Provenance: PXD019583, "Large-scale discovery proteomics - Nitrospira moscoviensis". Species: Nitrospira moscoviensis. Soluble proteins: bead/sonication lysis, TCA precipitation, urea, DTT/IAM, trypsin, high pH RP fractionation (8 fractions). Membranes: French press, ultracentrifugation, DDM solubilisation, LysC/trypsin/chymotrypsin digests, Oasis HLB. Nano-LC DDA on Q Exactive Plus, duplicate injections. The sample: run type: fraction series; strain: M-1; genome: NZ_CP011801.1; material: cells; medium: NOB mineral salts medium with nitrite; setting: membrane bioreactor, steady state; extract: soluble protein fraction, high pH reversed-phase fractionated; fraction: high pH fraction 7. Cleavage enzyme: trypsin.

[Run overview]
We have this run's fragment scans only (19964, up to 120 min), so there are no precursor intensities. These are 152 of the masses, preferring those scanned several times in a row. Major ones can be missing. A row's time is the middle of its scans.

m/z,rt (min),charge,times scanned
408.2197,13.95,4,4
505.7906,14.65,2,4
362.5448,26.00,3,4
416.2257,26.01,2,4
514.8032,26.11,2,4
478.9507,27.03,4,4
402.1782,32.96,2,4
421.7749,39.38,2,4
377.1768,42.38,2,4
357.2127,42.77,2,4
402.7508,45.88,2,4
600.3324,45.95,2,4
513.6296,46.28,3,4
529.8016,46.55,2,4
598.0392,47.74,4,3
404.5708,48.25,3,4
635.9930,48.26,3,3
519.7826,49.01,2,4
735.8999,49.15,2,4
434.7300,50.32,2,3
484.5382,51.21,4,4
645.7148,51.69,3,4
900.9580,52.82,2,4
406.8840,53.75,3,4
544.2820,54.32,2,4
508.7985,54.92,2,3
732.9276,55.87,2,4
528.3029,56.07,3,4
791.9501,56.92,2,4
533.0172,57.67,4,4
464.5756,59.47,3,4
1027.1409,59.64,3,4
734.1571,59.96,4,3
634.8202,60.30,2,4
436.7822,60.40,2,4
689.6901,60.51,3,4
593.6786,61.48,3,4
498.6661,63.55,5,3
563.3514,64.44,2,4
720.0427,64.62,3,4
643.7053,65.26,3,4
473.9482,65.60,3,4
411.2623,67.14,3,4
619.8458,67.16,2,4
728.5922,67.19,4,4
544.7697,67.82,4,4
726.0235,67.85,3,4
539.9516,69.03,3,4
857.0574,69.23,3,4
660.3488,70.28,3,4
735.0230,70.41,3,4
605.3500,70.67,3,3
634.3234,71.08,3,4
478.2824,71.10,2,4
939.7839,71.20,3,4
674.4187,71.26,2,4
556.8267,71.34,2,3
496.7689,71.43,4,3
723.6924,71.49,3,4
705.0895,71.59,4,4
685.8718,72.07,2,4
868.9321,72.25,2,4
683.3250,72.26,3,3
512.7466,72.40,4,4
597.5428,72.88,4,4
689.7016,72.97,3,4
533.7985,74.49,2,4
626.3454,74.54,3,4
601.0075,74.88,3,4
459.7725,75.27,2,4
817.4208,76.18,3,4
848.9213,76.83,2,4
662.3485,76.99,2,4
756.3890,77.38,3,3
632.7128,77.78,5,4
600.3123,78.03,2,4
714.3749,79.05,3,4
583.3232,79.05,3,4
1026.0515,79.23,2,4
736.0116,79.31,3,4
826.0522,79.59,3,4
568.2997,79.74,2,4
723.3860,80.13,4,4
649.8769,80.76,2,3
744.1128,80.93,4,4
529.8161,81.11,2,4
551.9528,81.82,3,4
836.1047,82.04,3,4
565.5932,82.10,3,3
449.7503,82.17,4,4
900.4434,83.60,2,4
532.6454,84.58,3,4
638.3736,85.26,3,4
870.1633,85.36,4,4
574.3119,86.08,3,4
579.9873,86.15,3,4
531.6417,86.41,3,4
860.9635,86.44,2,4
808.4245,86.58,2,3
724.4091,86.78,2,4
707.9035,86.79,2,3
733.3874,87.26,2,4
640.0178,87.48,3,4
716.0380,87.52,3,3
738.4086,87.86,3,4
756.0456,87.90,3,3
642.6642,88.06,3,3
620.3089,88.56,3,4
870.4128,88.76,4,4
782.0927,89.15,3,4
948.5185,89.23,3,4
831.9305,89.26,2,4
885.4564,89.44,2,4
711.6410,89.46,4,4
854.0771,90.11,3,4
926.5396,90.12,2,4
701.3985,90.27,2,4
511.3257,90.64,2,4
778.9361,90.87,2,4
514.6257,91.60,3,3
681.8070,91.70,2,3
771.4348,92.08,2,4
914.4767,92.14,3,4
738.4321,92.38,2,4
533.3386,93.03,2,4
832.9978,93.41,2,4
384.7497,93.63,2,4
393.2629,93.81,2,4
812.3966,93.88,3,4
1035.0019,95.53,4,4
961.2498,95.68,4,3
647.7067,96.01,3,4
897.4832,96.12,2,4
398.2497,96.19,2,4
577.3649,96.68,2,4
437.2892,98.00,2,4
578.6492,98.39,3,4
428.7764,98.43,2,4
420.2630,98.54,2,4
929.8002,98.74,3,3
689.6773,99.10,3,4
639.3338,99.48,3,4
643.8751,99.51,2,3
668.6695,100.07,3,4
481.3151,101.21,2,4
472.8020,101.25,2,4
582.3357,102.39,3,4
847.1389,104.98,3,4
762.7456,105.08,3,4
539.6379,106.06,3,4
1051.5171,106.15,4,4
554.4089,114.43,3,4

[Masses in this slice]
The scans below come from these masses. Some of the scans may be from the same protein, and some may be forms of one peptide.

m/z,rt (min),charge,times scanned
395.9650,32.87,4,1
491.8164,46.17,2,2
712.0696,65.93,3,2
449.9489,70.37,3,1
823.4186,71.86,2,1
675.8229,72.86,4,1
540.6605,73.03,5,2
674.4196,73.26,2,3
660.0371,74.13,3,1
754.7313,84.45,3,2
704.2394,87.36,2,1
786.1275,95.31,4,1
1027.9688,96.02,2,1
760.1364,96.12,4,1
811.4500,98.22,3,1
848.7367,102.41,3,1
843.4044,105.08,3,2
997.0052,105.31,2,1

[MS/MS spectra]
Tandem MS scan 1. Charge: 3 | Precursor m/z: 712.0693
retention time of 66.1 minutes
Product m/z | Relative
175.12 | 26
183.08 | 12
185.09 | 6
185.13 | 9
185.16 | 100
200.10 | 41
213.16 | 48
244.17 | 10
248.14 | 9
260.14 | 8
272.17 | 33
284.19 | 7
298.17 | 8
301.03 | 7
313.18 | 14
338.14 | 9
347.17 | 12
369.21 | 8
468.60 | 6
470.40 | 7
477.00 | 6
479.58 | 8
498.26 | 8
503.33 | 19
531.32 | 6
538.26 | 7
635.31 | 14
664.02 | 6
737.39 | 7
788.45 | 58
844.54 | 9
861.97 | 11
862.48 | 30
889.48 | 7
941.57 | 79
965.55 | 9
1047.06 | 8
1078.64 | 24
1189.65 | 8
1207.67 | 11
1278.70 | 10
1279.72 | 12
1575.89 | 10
Marked peaks: 175.12 -> y1; 503.33 -> y4; 844.54 -> y7; 941.57 -> y8; 1078.64 -> y9; 1207.67 -> y10; 1278.70 -> y11; 1575.89 -> y14; 788.45 -> y14++; 861.97 -> y15++; 213.16 -> b2; 284.19 -> b3; 1189.65 -> y10-H2O; 185.16 -> a2; 185.09 -> internal-PS; 185.13 -> internal-IA; 200.10 -> internal-AQ; 298.17 -> internal-PSI; 313.18 -> internal-IAQ; 338.14 -> internal-AEH; 347.17 -> internal-AQF; 369.21 -> internal-PSIA; 635.31 -> internal-PSIAEH
Candidate: VIAQFPSIAEHPLIDTVKR
ID confidence: 99%
From: Putative Helicase (C-terminal) (NITMOv2_2415, A0A0K2GCZ6)

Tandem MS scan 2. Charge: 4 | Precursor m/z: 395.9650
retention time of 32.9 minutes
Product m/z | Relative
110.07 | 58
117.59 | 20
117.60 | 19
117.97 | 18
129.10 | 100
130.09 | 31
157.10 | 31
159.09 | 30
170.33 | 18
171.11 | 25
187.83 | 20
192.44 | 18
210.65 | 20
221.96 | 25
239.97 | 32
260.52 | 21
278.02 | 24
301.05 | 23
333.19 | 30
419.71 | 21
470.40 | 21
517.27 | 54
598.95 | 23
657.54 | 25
Marked peaks: 333.19 -> y2; 517.27 -> y4; 171.11 -> b2; 129.10 -> y1-H2O; 130.09 -> y1-NH3; 110.07 -> imm. H; 159.09 -> imm. W
Candidate: IGVAAHHAGHLPSWK
ID confidence: 60%
From: Putative Helicase (C-terminal) (NITMOv2_2415, A0A0K2GCZ6), if the peptide is right

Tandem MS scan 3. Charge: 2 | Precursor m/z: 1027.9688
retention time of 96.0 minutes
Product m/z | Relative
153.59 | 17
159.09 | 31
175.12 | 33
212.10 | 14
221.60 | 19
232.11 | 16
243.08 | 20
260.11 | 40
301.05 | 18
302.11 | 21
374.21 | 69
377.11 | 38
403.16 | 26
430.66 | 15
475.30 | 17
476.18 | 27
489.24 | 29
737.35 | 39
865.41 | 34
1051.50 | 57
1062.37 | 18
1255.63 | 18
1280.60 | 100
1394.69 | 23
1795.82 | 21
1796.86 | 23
Marked peaks: 175.12 -> y1; 374.21 -> y3; 489.24 -> y4; 737.35 -> y6; 865.41 -> y7; 1051.50 -> y8; 1280.60 -> y10; 1795.82 -> y14; 260.11 -> b2; 476.18 -> b4; 232.11 -> a2; 302.11 -> internal-DW; 377.11 -> internal-C(cam)TD; 403.16 -> internal-TDW; 159.09 -> imm. W
Candidate: VC(cam)TDWITQWQTFDQAR
ID confidence: 99%
From: Putative Helicase (C-terminal) (NITMOv2_2415, A0A0K2GCZ6)

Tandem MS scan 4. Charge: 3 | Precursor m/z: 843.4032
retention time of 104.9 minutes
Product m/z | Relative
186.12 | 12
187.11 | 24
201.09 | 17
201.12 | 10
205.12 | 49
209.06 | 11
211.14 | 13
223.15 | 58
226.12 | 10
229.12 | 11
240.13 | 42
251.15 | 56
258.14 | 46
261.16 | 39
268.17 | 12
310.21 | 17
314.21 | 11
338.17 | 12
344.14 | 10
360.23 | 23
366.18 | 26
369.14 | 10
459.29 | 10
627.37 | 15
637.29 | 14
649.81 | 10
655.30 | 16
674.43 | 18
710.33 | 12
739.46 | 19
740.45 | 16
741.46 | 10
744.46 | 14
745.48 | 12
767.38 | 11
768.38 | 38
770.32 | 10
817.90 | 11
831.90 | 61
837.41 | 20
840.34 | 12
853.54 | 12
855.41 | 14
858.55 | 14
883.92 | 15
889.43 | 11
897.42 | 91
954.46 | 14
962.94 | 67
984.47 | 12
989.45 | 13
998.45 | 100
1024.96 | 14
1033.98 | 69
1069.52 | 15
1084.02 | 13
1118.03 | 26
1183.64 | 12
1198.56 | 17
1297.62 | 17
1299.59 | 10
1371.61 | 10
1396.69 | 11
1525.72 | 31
Marked peaks: 205.12 -> y2; 837.41 -> y16++; 251.15 -> b2; 366.18 -> b3; 655.30 -> b6; 768.38 -> b7; 855.41 -> b8; 1069.52 -> b10; 1198.56 -> b11; 1297.62 -> b12; 1396.69 -> b13; 1525.72 -> b14; 831.90 -> b15++; 897.42 -> b16++; 962.94 -> b17++; 998.45 -> b18++; 1033.98 -> b19++; 187.11 -> y2-H2O; 258.14 -> y3-H2O; 637.29 -> b6-H2O; 989.45 -> b18-H2O++; 1024.96 -> b19-H2O++; 1118.03 -> b21-H2O++; 223.15 -> a2; 201.12 -> internal-LS; 229.12 -> internal-ID; 344.14 -> internal-VDE
Candidate: HIDTSTLSVDEVVEHMMAAVSAVS
ID confidence: 99%
From: Cytidylate kinase (cmk, A0A0K2G758)
Probable co-eluting peptide: MGKPLVIIAEEVEGEALATLVVNK, 3+, precursor 841.81. Ions: 261.16 -> y2; 360.23 -> y3; 459.29 -> y4; 739.46 -> b7; 744.46 -> y7

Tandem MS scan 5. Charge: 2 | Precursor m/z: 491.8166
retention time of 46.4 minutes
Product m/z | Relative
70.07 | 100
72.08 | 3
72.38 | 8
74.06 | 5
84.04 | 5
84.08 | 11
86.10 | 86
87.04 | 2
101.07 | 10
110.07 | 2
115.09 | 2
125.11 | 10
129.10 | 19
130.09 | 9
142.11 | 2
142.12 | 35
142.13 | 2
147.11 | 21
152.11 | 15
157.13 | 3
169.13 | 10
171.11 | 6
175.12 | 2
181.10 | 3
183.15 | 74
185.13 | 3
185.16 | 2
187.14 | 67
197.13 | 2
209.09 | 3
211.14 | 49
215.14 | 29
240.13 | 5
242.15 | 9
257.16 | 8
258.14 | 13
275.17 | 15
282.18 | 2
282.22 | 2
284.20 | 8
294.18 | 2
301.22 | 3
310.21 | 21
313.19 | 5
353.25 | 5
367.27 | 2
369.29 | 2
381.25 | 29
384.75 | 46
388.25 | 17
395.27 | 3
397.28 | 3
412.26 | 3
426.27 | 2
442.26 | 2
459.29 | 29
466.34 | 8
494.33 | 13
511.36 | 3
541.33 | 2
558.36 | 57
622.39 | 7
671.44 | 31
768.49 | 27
Marked peaks: 147.11 -> y1; 275.17 -> y2; 388.25 -> y3; 459.29 -> y4; 558.36 -> y5; 671.44 -> y6; 768.49 -> y7; 384.75 -> y7++; 215.14 -> b2; 129.10 -> y1-H2O; 130.09 -> y1-NH3; 257.16 -> y2-H2O; 258.14 -> y2-NH3; 442.26 -> y4-NH3; 541.33 -> y5-NH3; 426.27 -> y8-H2O++; 197.13 -> b2-H2O; 294.18 -> b3-H2O; 187.14 -> a2; 284.20 -> a3; 157.13 -> internal-AL-CO; 171.11 -> internal-VA; 183.15 -> internal-PL-CO; 185.13 -> internal-AL; 211.14 -> internal-PL; 242.15 -> internal-LQ; 310.21 -> internal-PLV; 313.19 -> internal-ALQ; 381.25 -> internal-PLVA; 397.28 -> internal-LVAL; 412.26 -> internal-VALQ; 494.33 -> internal-PLVAL; 622.39 -> internal-PLVALQ; 70.07 -> imm. P; 72.08 -> imm. V; 74.06 -> imm. T; 84.04 -> imm. Q-NH3; 84.08 -> imm. K-NH3; 86.10 -> imm. L/I; 101.07 -> imm. Q
Candidate: LTPLVALQK
ID confidence: 99%
From: Uncharacterized protein (NITMOv2_0848, A0A0K2G8J3)

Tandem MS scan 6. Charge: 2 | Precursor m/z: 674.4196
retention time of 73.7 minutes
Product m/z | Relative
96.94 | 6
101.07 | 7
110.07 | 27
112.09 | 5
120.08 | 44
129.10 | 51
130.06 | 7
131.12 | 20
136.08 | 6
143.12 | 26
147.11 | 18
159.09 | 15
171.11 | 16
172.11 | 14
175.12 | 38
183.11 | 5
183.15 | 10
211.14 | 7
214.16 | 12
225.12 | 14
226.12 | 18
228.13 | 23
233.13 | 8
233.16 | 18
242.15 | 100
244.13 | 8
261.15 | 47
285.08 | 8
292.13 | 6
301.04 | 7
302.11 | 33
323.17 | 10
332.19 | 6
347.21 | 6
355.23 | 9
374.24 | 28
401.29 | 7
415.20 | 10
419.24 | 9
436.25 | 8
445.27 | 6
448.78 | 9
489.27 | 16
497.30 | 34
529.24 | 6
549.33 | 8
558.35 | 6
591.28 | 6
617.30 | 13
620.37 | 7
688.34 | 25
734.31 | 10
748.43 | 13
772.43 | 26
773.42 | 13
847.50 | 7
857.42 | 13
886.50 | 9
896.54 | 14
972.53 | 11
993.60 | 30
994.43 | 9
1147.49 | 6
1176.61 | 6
Marked peaks: 147.11 -> y1; 374.24 -> y3; 445.27 -> y4; 558.35 -> y5; 448.78 -> y8++; 993.60 -> y9; 497.30 -> y9++; 242.15 -> b2; 355.23 -> b3; 549.33 -> b5; 129.10 -> y1-H2O; 225.12 -> b2-NH3; 214.16 -> a2; 323.17 -> internal-PPQ; 436.25 -> internal-QIPP; 101.07 -> imm. Q
Candidate: LQIPPQLIAQVK
ID confidence: 99%
From: Uncharacterized protein (NITMOv2_0848, A0A0K2G8J3)

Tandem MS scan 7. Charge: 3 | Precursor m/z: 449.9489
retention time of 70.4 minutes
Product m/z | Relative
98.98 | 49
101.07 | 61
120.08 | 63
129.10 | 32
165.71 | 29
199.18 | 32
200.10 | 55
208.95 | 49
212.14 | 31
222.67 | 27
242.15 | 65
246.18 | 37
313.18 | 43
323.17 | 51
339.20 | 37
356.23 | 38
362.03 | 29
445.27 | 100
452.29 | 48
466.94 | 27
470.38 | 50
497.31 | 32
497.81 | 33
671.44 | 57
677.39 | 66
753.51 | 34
The same neutral mass as scan 6, in a different charge state, but 3 min earlier. Recurring here: that scan's b2, y4 and y9++.
Marked peaks: 246.18 -> y2; 445.27 -> y4; 671.44 -> y6; 497.31 -> y9++; 242.15 -> b2; 452.29 -> b4; 677.39 -> b6; 129.10 -> y1-H2O; 356.23 -> y3-H2O; 313.18 -> internal-IAQ; 323.17 -> internal-PPQ; 339.20 -> internal-QIP; 101.07 -> imm. Q; 497.81 -> y9++ 13C
Candidate: LQIPPQLIAQVK
ID confidence: 99%
From: Uncharacterized protein (NITMOv2_0848, A0A0K2G8J3)

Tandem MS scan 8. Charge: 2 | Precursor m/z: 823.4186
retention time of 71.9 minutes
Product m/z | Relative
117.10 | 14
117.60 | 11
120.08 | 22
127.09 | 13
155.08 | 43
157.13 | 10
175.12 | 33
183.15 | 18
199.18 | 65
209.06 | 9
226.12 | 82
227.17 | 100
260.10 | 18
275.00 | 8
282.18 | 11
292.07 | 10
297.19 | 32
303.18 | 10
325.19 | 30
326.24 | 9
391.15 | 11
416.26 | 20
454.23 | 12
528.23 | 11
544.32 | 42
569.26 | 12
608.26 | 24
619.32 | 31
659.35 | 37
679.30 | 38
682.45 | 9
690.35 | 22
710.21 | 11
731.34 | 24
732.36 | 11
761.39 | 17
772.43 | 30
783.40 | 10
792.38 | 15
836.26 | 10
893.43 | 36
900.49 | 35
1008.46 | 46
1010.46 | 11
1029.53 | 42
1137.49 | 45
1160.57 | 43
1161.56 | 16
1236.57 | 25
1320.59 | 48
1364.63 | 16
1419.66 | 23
Marked peaks: 175.12 -> y1; 303.18 -> y2; 416.26 -> y3; 544.32 -> y4; 659.35 -> y5; 772.43 -> y6; 900.49 -> y7; 1029.53 -> y8; 1160.57 -> y9; 1320.59 -> y10; 1419.66 -> y11; 227.17 -> b2; 326.24 -> b3; 199.18 -> a2; 260.10 -> internal-VC(cam); 292.07 -> internal-C(cam)M; 391.15 -> internal-VC(cam)M
Candidate: ILVC(cam)MEQIDQLQR
ID confidence: 99%
From: Uncharacterized protein (NITMOv2_0848, A0A0K2G8J3)
Probable co-eluting peptide: IAPGAVEDTLAAC(cam)MAR, 2+, precursor 823.40. Ions: 282.18 -> b3; 608.26 -> y5; 679.30 -> y6; 792.38 -> y7; 893.43 -> y8; 1008.46 -> y9; 1137.49 -> y10; 1236.57 -> y11

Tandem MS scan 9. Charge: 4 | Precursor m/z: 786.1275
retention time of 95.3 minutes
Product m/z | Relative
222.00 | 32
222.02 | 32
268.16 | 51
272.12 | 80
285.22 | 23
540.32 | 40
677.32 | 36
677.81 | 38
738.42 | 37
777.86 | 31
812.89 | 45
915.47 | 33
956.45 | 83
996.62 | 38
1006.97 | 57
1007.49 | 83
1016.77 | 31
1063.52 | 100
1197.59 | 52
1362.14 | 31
Marked peaks: 915.47 -> y8; 677.32 -> y12++; 812.89 -> y15++; 956.45 -> y18++; 1006.97 -> y19++; 1063.52 -> y20++; 272.12 -> b3; 1362.14 -> b28++; 268.16 -> internal-PAV
Candidate: AEAFSGADPAVLTGVMASIAHDDDRPGAFPR
ID confidence: 90%
From: Putative Helicase (C-terminal) (NITMOv2_2415, A0A0K2GCZ6)

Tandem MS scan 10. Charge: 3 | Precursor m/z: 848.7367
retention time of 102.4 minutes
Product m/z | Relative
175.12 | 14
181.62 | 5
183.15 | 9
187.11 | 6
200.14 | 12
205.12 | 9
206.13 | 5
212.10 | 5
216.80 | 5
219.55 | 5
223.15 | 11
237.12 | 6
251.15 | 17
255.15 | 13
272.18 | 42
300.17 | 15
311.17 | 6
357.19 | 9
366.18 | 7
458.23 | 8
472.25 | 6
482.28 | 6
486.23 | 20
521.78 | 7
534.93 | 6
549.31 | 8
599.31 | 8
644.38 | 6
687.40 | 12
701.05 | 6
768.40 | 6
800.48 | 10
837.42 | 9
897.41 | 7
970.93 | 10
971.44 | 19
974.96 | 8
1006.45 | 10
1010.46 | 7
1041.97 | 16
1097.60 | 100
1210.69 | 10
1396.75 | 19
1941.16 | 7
Compared with scan 4, the neutral mass is about 16.00 Da heavier. Recurring here: scan 4's b2, b3, b7, b16++ and y2. Shifted by that mass, divided by the ion's charge: scan 4's b17++ to 970.93, b18++ to 1006.45, b19++ to 1041.97.
Marked peaks: 205.12 -> y2; 251.15 -> b2; 366.18 -> b3; 768.40 -> b7; 897.41 -> b16++; 970.93 -> b17++; 1006.45 -> b18++; 1041.97 -> b19++; 187.11 -> y2-H2O; 837.42 -> b8-H2O; 223.15 -> a2
Candidate: HIDTSTLSVDEVVEHMM(ox)AAVSAVS
ID confidence: 55%
Competing matches: HIDTSTLSVDEVVEHM(ox)MAAVSAVS (prob. 35%)
From: Cytidylate kinase (cmk, A0A0K2G758)
Probable co-eluting peptide: WLGEIPAEIWQVVR, 2+, precursor 848.46. Ions: 175.12 -> y1; 300.17 -> b2; 357.19 -> b3; 486.23 -> b4; 687.40 -> y5; 800.48 -> y6; 1097.60 -> y9; 1210.69 -> y10; 1396.75 -> y12

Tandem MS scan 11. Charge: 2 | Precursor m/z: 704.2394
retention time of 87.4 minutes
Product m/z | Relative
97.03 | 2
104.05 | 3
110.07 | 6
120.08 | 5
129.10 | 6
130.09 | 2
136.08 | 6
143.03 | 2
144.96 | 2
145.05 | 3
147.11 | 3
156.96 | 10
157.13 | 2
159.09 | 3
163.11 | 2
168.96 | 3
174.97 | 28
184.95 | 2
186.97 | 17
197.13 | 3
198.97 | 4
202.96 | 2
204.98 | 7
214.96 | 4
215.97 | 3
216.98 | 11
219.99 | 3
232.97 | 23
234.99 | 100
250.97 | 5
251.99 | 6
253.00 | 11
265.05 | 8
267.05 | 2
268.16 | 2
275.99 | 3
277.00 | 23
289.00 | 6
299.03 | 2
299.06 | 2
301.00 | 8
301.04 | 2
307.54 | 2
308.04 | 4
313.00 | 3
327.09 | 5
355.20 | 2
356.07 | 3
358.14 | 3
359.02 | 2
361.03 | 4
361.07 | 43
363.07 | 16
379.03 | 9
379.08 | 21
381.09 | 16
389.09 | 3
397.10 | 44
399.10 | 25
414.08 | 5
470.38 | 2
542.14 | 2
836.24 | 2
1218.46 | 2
Marked peaks: no assignments
Candidate: no reliable match

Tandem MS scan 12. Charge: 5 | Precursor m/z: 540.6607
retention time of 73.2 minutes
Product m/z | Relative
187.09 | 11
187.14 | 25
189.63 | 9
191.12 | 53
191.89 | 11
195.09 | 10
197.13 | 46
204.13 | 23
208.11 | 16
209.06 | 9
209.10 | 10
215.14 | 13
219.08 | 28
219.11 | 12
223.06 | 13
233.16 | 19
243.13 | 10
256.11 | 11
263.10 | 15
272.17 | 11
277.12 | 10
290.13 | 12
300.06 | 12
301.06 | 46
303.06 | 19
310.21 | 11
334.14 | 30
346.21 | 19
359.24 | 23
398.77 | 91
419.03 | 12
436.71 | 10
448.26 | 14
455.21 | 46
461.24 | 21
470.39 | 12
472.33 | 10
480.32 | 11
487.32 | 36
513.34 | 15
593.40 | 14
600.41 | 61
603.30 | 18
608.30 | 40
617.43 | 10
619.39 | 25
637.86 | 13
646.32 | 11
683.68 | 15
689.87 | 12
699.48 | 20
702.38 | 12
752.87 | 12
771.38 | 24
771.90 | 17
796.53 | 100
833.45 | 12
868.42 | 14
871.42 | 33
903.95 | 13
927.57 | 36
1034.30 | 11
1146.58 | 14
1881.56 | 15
Marked peaks: 448.26 -> y4; 689.87 -> y13++; 903.95 -> y17++; 683.68 -> y19+++; 219.11 -> b2; 334.14 -> b3; 191.12 -> a2
Candidate: AFDMWLEAGHYASRPPGEVHGPFK
ID confidence: 90%
From: ChrR-like cupin domain-containing protein (NITMOv2_2323, A0A0K2GCR3)

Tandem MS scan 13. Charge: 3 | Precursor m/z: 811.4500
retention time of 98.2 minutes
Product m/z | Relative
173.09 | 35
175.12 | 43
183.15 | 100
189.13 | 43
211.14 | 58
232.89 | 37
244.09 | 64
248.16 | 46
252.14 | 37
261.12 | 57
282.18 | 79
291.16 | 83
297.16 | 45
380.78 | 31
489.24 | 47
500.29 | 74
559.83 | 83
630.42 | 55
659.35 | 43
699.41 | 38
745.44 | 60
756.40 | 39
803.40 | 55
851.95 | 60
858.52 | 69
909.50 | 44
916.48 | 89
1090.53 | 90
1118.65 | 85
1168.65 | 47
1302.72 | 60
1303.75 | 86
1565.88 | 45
Marked peaks: 248.16 -> y2; 630.42 -> y6; 745.44 -> y7; 858.52 -> y8; 1118.65 -> y10; 559.83 -> y10++; 1302.72 -> y12; 803.40 -> b8; 916.48 -> b9
Candidate: GKDQVGFAIITPSPYIDLGVLTK
ID confidence: 90%
From: Putative Helicase (C-terminal) (NITMOv2_2415, A0A0K2GCZ6)

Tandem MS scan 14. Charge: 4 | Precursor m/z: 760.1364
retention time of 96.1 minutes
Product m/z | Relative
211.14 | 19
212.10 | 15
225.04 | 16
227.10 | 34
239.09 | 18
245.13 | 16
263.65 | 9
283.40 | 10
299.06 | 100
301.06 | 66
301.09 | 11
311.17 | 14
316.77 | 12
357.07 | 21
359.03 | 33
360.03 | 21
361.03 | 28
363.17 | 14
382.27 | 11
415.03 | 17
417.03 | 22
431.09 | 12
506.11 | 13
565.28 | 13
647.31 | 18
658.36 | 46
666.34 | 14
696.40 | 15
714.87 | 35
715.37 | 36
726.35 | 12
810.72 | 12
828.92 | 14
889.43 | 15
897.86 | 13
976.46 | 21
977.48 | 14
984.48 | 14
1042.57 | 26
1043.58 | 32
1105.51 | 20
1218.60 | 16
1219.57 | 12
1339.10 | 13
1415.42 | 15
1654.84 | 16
Marked peaks: 647.31 -> y5; 889.43 -> y7; 976.46 -> y8; 1105.51 -> y9; 1218.60 -> y10; 666.34 -> y11++; 714.87 -> y12++; 1654.84 -> y14; 658.36 -> b6; 227.10 -> b2-NH3; 311.17 -> internal-PVN; 715.37 -> y12++ 13C
Candidate: KDAPFVPVNC(cam)AAIPEPLLESELFGHMR
ID confidence: 90%
From: Transcriptional regulatory protein ZraR (zraR, A0A0K2GHG5)

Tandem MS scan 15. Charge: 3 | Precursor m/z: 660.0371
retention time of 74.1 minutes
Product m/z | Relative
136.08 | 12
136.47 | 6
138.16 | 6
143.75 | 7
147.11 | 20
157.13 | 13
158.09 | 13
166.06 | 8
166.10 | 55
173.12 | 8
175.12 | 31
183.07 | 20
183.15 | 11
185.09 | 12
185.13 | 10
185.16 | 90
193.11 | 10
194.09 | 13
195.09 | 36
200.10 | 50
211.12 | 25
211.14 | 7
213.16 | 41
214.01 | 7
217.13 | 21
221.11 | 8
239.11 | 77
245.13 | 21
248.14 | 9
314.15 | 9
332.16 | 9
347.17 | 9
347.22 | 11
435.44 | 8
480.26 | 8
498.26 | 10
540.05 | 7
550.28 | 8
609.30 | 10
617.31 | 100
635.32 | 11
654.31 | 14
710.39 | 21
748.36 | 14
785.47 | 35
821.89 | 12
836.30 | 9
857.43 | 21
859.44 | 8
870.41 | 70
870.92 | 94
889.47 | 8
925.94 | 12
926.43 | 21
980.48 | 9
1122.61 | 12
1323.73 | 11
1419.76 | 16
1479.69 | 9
Compared with scan 1, this peptide measures about 156.10 Da lighter. Recurring here: scan 1's b2. Shifted by that mass, divided by the ion's charge: scan 1's y4 to 347.22 (y3 here), y8 to 785.47 (y7 here), y11 to 1122.61 (y10 here), y14 to 1419.76 (y13 here), y14++ to 710.39 (y13++ here).
Marked peaks: 147.11 -> y1; 347.22 -> y3; 785.47 -> y7; 1122.61 -> y10; 1419.76 -> y13; 710.39 -> y13++; 213.16 -> b2; 185.16 -> a2
Candidate: VIAQFPSIAEHPLIDTVK
ID confidence: 90%
From: Putative Helicase (C-terminal) (NITMOv2_2415, A0A0K2GCZ6)

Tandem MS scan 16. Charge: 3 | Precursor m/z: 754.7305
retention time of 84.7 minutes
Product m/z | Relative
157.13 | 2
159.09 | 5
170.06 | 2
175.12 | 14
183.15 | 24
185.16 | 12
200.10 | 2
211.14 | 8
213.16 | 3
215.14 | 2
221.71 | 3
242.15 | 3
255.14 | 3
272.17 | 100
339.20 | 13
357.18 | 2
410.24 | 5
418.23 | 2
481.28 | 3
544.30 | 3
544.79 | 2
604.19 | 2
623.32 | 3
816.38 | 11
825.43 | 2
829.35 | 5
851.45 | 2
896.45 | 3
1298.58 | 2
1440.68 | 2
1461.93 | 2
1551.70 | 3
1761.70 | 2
Marked peaks: 175.12 -> y1; 272.17 -> y2; 816.38 -> y8; 213.16 -> b2; 255.14 -> y2-NH3; 185.16 -> a2; 183.15 -> internal-PI-CO; 200.10 -> internal-QA; 211.14 -> internal-PI; 242.15 -> internal-IQ; 339.20 -> internal-PIQ; 357.18 -> internal-QEV; 410.24 -> internal-PIQA; 481.28 -> internal-PIQAA
Candidate: LVPIQAALQEVHFPSSGTDPR
ID confidence: 60%
From: ATP-dependent DNA helicase RecG (recG, A0A0K2G9Y6), if the peptide is right

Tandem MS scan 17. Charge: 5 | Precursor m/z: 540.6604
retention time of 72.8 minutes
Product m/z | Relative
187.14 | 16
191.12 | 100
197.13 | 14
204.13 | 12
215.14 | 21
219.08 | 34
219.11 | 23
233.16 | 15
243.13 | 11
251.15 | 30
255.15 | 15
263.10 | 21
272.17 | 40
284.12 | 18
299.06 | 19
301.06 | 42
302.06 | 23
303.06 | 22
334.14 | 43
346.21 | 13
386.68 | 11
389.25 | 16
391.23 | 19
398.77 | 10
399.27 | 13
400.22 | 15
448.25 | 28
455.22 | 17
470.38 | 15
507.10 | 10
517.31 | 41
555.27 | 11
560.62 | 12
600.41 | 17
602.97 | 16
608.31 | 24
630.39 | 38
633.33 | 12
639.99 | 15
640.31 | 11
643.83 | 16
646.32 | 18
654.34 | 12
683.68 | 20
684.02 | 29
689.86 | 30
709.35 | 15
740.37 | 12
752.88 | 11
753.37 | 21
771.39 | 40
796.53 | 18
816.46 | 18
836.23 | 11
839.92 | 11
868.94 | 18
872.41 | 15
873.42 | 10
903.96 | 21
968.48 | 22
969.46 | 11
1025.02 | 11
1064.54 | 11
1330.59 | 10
Same precursor as scan 12 and at about the same time. Recurring here: scan 12's b2, b3, y4, y13++, y17++ and y19+++.
Marked peaks: 391.23 -> y3; 448.25 -> y4; 1064.54 -> y10; 654.34 -> y12++; 689.86 -> y13++; 771.39 -> y14++; 839.92 -> y15++; 903.96 -> y17++; 602.97 -> y17+++; 968.48 -> y18++; 1025.02 -> y19++; 683.68 -> y19+++; 219.11 -> b2; 334.14 -> b3; 191.12 -> a2; 284.12 -> internal-PGE; 684.02 -> y19+++ 13C
Candidate: AFDMWLEAGHYASRPPGEVHGPFK
ID confidence: 99%
From: ChrR-like cupin domain-containing protein (NITMOv2_2323, A0A0K2GCR3)

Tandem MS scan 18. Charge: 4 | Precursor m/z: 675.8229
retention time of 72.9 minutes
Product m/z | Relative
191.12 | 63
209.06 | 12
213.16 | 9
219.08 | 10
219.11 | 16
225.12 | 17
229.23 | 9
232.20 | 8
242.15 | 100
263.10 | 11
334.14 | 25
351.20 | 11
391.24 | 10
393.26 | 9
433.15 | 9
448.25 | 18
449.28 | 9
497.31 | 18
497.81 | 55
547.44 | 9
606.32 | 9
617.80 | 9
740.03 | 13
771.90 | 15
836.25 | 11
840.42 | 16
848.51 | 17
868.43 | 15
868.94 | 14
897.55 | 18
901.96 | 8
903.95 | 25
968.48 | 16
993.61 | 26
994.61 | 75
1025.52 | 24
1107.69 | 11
Marked peaks: 391.24 -> y3; 448.25 -> y4; 868.43 -> y16++; 903.95 -> y17++; 968.48 -> y18++; 219.11 -> b2; 334.14 -> b3; 191.12 -> a2; 433.15 -> internal-DMW
Candidate: AFDMWLEAGHYASRPPGEVHGPFK with an M+1 precursor
ID confidence: 90%
From: ChrR-like cupin domain-containing protein (NITMOv2_2323, A0A0K2GCR3)

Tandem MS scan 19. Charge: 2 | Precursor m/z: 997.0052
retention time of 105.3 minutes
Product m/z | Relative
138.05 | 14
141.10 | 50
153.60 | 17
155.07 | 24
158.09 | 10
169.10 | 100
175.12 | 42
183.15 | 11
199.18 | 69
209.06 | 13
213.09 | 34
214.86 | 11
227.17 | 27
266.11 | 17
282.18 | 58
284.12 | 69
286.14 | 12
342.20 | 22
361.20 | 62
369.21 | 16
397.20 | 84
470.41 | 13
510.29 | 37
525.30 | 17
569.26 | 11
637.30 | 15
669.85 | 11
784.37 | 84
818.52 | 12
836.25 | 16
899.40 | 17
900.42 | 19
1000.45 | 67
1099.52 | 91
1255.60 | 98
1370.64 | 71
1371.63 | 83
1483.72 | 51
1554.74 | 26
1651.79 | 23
Marked peaks: 175.12 -> y1; 361.20 -> y2; 637.30 -> y4; 784.37 -> y5; 899.40 -> y6; 1000.45 -> y7; 1099.52 -> y8; 1255.60 -> y10; 1370.64 -> y11; 1483.72 -> y12; 1554.74 -> y13; 1651.79 -> y14; 227.17 -> b2; 342.20 -> b3; 510.29 -> b5; 158.09 -> y1-NH3; 199.18 -> a2; 141.10 -> internal-PA-CO; 169.10 -> internal-PA; 213.09 -> internal-DP; 282.18 -> internal-PAL; 284.12 -> internal-DPA; 286.14 -> internal-LDG; 397.20 -> internal-LDPA; 1371.63 -> y11 13C
Candidate: LLDPALDGVVTDFFEWR
ID confidence: 99%
From: Glycoside hydrolase, family 57 (NITMOv2_3743, A0A0K2GH10)

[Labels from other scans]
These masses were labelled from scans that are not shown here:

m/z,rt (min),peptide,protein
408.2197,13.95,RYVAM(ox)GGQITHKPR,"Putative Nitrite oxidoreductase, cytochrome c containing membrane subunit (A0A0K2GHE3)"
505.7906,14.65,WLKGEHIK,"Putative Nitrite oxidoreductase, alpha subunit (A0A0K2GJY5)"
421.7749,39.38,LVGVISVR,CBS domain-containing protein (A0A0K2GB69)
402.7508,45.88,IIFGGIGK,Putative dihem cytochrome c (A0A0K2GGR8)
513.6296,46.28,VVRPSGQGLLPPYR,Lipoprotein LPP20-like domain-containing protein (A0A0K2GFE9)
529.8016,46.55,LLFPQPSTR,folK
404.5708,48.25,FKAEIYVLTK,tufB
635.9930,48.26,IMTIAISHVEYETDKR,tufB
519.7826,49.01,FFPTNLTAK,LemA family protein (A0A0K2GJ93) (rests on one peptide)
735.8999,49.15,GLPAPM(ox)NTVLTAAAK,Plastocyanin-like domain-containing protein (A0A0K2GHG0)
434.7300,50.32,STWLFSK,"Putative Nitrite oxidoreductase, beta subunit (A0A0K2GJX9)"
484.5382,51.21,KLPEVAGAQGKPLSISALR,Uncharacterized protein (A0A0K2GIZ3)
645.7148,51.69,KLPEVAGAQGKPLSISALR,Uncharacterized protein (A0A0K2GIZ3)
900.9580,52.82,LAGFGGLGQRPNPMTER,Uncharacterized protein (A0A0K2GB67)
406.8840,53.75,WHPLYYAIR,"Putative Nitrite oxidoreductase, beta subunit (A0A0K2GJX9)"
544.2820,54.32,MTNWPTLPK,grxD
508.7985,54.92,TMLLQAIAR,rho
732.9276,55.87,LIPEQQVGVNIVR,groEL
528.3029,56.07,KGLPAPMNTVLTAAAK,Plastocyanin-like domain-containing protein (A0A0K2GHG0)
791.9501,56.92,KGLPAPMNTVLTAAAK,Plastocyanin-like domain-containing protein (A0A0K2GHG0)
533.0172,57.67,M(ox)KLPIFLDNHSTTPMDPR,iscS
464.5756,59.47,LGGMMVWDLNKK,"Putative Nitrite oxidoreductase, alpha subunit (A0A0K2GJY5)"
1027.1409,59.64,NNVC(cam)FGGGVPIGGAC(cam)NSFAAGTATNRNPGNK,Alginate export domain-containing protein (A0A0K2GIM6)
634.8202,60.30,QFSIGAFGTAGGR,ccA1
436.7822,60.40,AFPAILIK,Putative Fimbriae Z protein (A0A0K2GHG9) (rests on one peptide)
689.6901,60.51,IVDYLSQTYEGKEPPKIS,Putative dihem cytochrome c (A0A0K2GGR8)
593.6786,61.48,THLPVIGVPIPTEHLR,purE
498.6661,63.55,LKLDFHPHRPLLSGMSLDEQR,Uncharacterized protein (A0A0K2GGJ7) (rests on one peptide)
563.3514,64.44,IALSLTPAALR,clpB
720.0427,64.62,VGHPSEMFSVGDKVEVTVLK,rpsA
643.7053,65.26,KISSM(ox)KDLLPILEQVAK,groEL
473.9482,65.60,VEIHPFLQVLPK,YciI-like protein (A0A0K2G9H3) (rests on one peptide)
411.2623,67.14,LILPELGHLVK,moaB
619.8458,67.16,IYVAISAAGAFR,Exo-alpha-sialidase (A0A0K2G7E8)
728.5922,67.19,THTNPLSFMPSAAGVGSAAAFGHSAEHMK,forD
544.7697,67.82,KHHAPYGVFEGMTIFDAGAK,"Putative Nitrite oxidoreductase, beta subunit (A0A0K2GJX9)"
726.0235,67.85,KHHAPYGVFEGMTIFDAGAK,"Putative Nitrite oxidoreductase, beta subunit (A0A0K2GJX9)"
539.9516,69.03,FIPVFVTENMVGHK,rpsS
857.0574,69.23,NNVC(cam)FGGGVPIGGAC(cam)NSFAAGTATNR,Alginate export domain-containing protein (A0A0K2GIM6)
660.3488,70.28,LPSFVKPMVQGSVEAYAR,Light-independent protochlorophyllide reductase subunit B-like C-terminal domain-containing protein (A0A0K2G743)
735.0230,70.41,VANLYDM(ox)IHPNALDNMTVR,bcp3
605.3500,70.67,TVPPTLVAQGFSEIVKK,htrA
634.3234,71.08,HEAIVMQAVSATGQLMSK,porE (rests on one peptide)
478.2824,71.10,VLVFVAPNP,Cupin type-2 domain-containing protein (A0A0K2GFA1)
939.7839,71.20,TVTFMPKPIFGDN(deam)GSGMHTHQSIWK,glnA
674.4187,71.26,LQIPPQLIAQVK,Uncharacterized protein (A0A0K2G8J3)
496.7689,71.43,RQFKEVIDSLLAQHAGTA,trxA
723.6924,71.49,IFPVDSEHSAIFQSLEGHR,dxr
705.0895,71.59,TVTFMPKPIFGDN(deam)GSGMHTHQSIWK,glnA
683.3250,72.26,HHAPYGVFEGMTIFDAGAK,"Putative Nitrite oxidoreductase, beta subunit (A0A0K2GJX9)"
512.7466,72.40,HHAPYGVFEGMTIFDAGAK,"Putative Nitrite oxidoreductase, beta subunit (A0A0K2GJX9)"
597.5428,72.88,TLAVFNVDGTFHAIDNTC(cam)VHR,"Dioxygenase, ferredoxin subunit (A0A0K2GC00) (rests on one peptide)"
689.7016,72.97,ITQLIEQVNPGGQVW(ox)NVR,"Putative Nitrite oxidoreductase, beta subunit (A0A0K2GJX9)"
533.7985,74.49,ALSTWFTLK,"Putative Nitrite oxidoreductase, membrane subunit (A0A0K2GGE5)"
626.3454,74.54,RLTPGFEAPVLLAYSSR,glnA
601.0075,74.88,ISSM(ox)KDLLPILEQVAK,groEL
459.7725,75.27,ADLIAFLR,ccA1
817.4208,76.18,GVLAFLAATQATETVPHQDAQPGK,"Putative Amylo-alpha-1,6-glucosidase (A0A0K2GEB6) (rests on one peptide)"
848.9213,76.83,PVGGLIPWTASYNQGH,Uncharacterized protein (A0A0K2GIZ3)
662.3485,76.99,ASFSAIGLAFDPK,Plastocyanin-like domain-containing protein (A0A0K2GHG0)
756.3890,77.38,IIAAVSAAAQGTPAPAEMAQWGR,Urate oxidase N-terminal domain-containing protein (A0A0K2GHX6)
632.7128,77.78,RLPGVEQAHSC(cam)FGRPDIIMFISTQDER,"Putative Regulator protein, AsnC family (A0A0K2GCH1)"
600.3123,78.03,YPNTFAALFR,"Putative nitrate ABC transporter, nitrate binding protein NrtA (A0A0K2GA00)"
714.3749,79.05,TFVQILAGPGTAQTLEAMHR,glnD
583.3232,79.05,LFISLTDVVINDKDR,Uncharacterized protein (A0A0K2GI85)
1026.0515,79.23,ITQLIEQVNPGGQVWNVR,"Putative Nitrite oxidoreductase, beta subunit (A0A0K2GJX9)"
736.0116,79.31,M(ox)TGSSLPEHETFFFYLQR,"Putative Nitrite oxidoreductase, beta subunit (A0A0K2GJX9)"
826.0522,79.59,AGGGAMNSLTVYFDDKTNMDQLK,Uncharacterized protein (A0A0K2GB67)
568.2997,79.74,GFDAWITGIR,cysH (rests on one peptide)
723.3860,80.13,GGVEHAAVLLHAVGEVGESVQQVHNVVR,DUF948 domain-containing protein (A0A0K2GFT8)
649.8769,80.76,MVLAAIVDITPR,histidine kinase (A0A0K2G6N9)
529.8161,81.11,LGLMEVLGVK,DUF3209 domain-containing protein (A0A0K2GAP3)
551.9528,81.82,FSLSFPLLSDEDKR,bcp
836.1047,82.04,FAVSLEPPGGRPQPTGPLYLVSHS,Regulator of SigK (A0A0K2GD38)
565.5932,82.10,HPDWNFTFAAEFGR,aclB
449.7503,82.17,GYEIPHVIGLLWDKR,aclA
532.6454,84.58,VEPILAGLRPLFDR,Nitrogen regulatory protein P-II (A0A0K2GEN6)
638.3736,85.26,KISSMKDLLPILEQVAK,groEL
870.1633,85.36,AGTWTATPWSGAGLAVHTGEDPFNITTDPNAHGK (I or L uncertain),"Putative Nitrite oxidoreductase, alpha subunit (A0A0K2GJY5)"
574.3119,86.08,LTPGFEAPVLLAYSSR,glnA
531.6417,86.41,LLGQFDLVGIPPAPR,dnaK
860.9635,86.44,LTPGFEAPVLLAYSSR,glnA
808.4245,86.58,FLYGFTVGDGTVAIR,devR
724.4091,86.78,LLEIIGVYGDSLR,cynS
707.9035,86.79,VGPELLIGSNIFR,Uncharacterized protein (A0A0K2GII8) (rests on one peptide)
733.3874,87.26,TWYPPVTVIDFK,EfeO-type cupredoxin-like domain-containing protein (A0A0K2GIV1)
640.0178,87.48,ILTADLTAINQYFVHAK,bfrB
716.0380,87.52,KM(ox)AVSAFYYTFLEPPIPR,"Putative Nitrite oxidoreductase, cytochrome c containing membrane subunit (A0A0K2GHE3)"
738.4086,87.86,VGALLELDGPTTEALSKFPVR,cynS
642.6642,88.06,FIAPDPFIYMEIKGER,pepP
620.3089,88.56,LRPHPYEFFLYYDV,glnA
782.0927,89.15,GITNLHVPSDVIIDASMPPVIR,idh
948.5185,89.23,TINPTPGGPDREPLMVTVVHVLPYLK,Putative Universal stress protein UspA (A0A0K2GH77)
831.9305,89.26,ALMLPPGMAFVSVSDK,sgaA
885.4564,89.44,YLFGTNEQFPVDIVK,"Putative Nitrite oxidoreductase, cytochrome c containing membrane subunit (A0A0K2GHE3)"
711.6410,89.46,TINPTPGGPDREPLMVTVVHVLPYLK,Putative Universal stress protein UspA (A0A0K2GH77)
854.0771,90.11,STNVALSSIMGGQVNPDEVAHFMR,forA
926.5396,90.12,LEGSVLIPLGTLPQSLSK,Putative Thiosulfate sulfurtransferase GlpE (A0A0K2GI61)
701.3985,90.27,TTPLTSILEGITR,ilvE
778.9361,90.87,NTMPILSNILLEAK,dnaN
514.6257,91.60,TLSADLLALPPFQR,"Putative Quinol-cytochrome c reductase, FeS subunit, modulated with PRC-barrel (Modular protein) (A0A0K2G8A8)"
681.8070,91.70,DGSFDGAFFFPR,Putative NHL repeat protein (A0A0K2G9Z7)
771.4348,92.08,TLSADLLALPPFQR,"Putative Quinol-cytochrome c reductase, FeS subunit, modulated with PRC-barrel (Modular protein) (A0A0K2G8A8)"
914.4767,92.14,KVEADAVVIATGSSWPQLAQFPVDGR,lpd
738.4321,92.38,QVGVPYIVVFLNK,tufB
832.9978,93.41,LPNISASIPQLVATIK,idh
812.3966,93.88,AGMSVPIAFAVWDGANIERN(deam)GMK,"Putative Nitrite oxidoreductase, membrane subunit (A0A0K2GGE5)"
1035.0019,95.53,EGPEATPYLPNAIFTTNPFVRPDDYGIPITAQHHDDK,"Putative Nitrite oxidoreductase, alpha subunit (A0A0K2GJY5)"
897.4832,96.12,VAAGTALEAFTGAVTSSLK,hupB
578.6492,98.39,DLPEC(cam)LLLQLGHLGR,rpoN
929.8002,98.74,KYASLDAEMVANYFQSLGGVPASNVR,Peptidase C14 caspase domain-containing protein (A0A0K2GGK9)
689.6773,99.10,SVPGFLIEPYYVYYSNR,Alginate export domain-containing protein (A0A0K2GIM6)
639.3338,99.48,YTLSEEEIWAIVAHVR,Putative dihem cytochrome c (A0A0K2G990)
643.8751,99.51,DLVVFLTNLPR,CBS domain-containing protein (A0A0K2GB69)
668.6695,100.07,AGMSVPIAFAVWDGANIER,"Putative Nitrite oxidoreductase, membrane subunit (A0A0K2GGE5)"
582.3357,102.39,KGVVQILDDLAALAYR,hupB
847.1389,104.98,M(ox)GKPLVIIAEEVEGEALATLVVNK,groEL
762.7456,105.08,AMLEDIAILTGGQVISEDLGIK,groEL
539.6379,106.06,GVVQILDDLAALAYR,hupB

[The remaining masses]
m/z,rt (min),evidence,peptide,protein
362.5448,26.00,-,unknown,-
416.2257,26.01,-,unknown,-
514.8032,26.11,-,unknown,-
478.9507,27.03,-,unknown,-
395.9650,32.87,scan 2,IGVAAHHAGHLPSWK (uncertain),"Putative Helicase (C-terminal) (A0A0K2GCZ6), if the peptide is right"
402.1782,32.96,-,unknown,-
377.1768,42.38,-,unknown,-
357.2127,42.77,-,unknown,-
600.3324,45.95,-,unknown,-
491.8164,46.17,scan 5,LTPLVALQK,Uncharacterized protein (A0A0K2G8J3)
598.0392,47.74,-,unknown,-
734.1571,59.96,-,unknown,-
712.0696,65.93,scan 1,VIAQFPSIAEHPLIDTVKR,Putative Helicase (C-terminal) (A0A0K2GCZ6)
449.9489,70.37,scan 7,LQIPPQLIAQVK,Uncharacterized protein (A0A0K2G8J3)
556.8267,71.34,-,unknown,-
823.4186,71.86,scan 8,ILVC(cam)MEQIDQLQR,Uncharacterized protein (A0A0K2G8J3)
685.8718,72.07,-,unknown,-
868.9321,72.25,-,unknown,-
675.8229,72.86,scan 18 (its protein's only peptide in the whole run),AFDMWLEAGHYASRPPGEVHGPFK with an M+1 precursor,ChrR-like cupin domain-containing protein (A0A0K2GCR3) (rests on one peptide)
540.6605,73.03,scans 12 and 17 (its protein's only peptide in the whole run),AFDMWLEAGHYASRPPGEVHGPFK,ChrR-like cupin domain-containing protein (A0A0K2GCR3) (rests on one peptide)
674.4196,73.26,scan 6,LQIPPQLIAQVK,Uncharacterized protein (A0A0K2G8J3)
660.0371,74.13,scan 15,VIAQFPSIAEHPLIDTVK,Putative Helicase (C-terminal) (A0A0K2GCZ6)
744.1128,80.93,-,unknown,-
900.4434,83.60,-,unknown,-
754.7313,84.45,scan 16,LVPIQAALQEVHFPSSGTDPR (uncertain),"recG, if the peptide is right"
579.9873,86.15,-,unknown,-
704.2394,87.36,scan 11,unknown,-
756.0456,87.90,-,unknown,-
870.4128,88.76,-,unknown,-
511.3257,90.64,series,"probably an ethoxylated polymer, one of a series 44.026 Da apart in neutral mass",-
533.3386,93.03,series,"probably an ethoxylated polymer, one of a series 44.026 Da apart in neutral mass",-
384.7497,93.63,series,"probably an ethoxylated polymer, one of a series 44.026 Da apart in neutral mass",-
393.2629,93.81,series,"probably an ethoxylated polymer, one of a series 44.026 Da apart in neutral mass",-
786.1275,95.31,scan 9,AEAFSGADPAVLTGVMASIAHDDDRPGAFPR,Putative Helicase (C-terminal) (A0A0K2GCZ6)
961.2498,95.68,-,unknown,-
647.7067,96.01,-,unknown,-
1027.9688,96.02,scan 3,VC(cam)TDWITQWQTFDQAR,Putative Helicase (C-terminal) (A0A0K2GCZ6)
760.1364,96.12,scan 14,KDAPFVPVNC(cam)AAIPEPLLESELFGHMR,zraR
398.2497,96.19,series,"probably an ethoxylated polymer, one of a series 44.026 Da apart in neutral mass",-
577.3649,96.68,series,"probably an ethoxylated polymer, one of a series 44.026 Da apart in neutral mass",-
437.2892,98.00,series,"probably an ethoxylated polymer, one of a series 44.026 Da apart in neutral mass",-
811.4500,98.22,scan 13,GKDQVGFAIITPSPYIDLGVLTK,Putative Helicase (C-terminal) (A0A0K2GCZ6)
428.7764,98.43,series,"probably an ethoxylated polymer, one of a series 44.026 Da apart in neutral mass",-
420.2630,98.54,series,"probably an ethoxylated polymer, one of a series 44.026 Da apart in neutral mass",-
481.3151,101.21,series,"probably an ethoxylated polymer, one of a series 44.026 Da apart in neutral mass",-
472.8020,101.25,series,"probably an ethoxylated polymer, one of a series 44.026 Da apart in neutral mass",-
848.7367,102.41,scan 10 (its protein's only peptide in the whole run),HIDTSTLSVDEVVEHMM(ox)AAVSAVS (site uncertain),cmk (rests on one peptide)
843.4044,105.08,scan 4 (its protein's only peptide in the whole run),HIDTSTLSVDEVVEHMMAAVSAVS,cmk (rests on one peptide)
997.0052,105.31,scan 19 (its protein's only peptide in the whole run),LLDPALDGVVTDFFEWR,"Glycoside hydrolase, family 57 (A0A0K2GH10) (rests on one peptide)"
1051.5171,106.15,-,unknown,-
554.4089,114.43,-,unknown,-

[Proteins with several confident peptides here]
- Scans 1, 3, 9, 13 and 15: 5 peptides of Putative Helicase (C-terminal) (NITMOv2_2415, A0A0K2GCZ6). These scans cover residues 61-79, 158-180, 250-265 and 484-514 of its 619 residues. Scan 2 may belong here too.
- Scans 5, 6, 7 and 8: 3 peptides of Uncharacterized protein (NITMOv2_0848, A0A0K2G8J3). These scans cover residues 5-13, 111-123 and 204-215 of its 257 residues.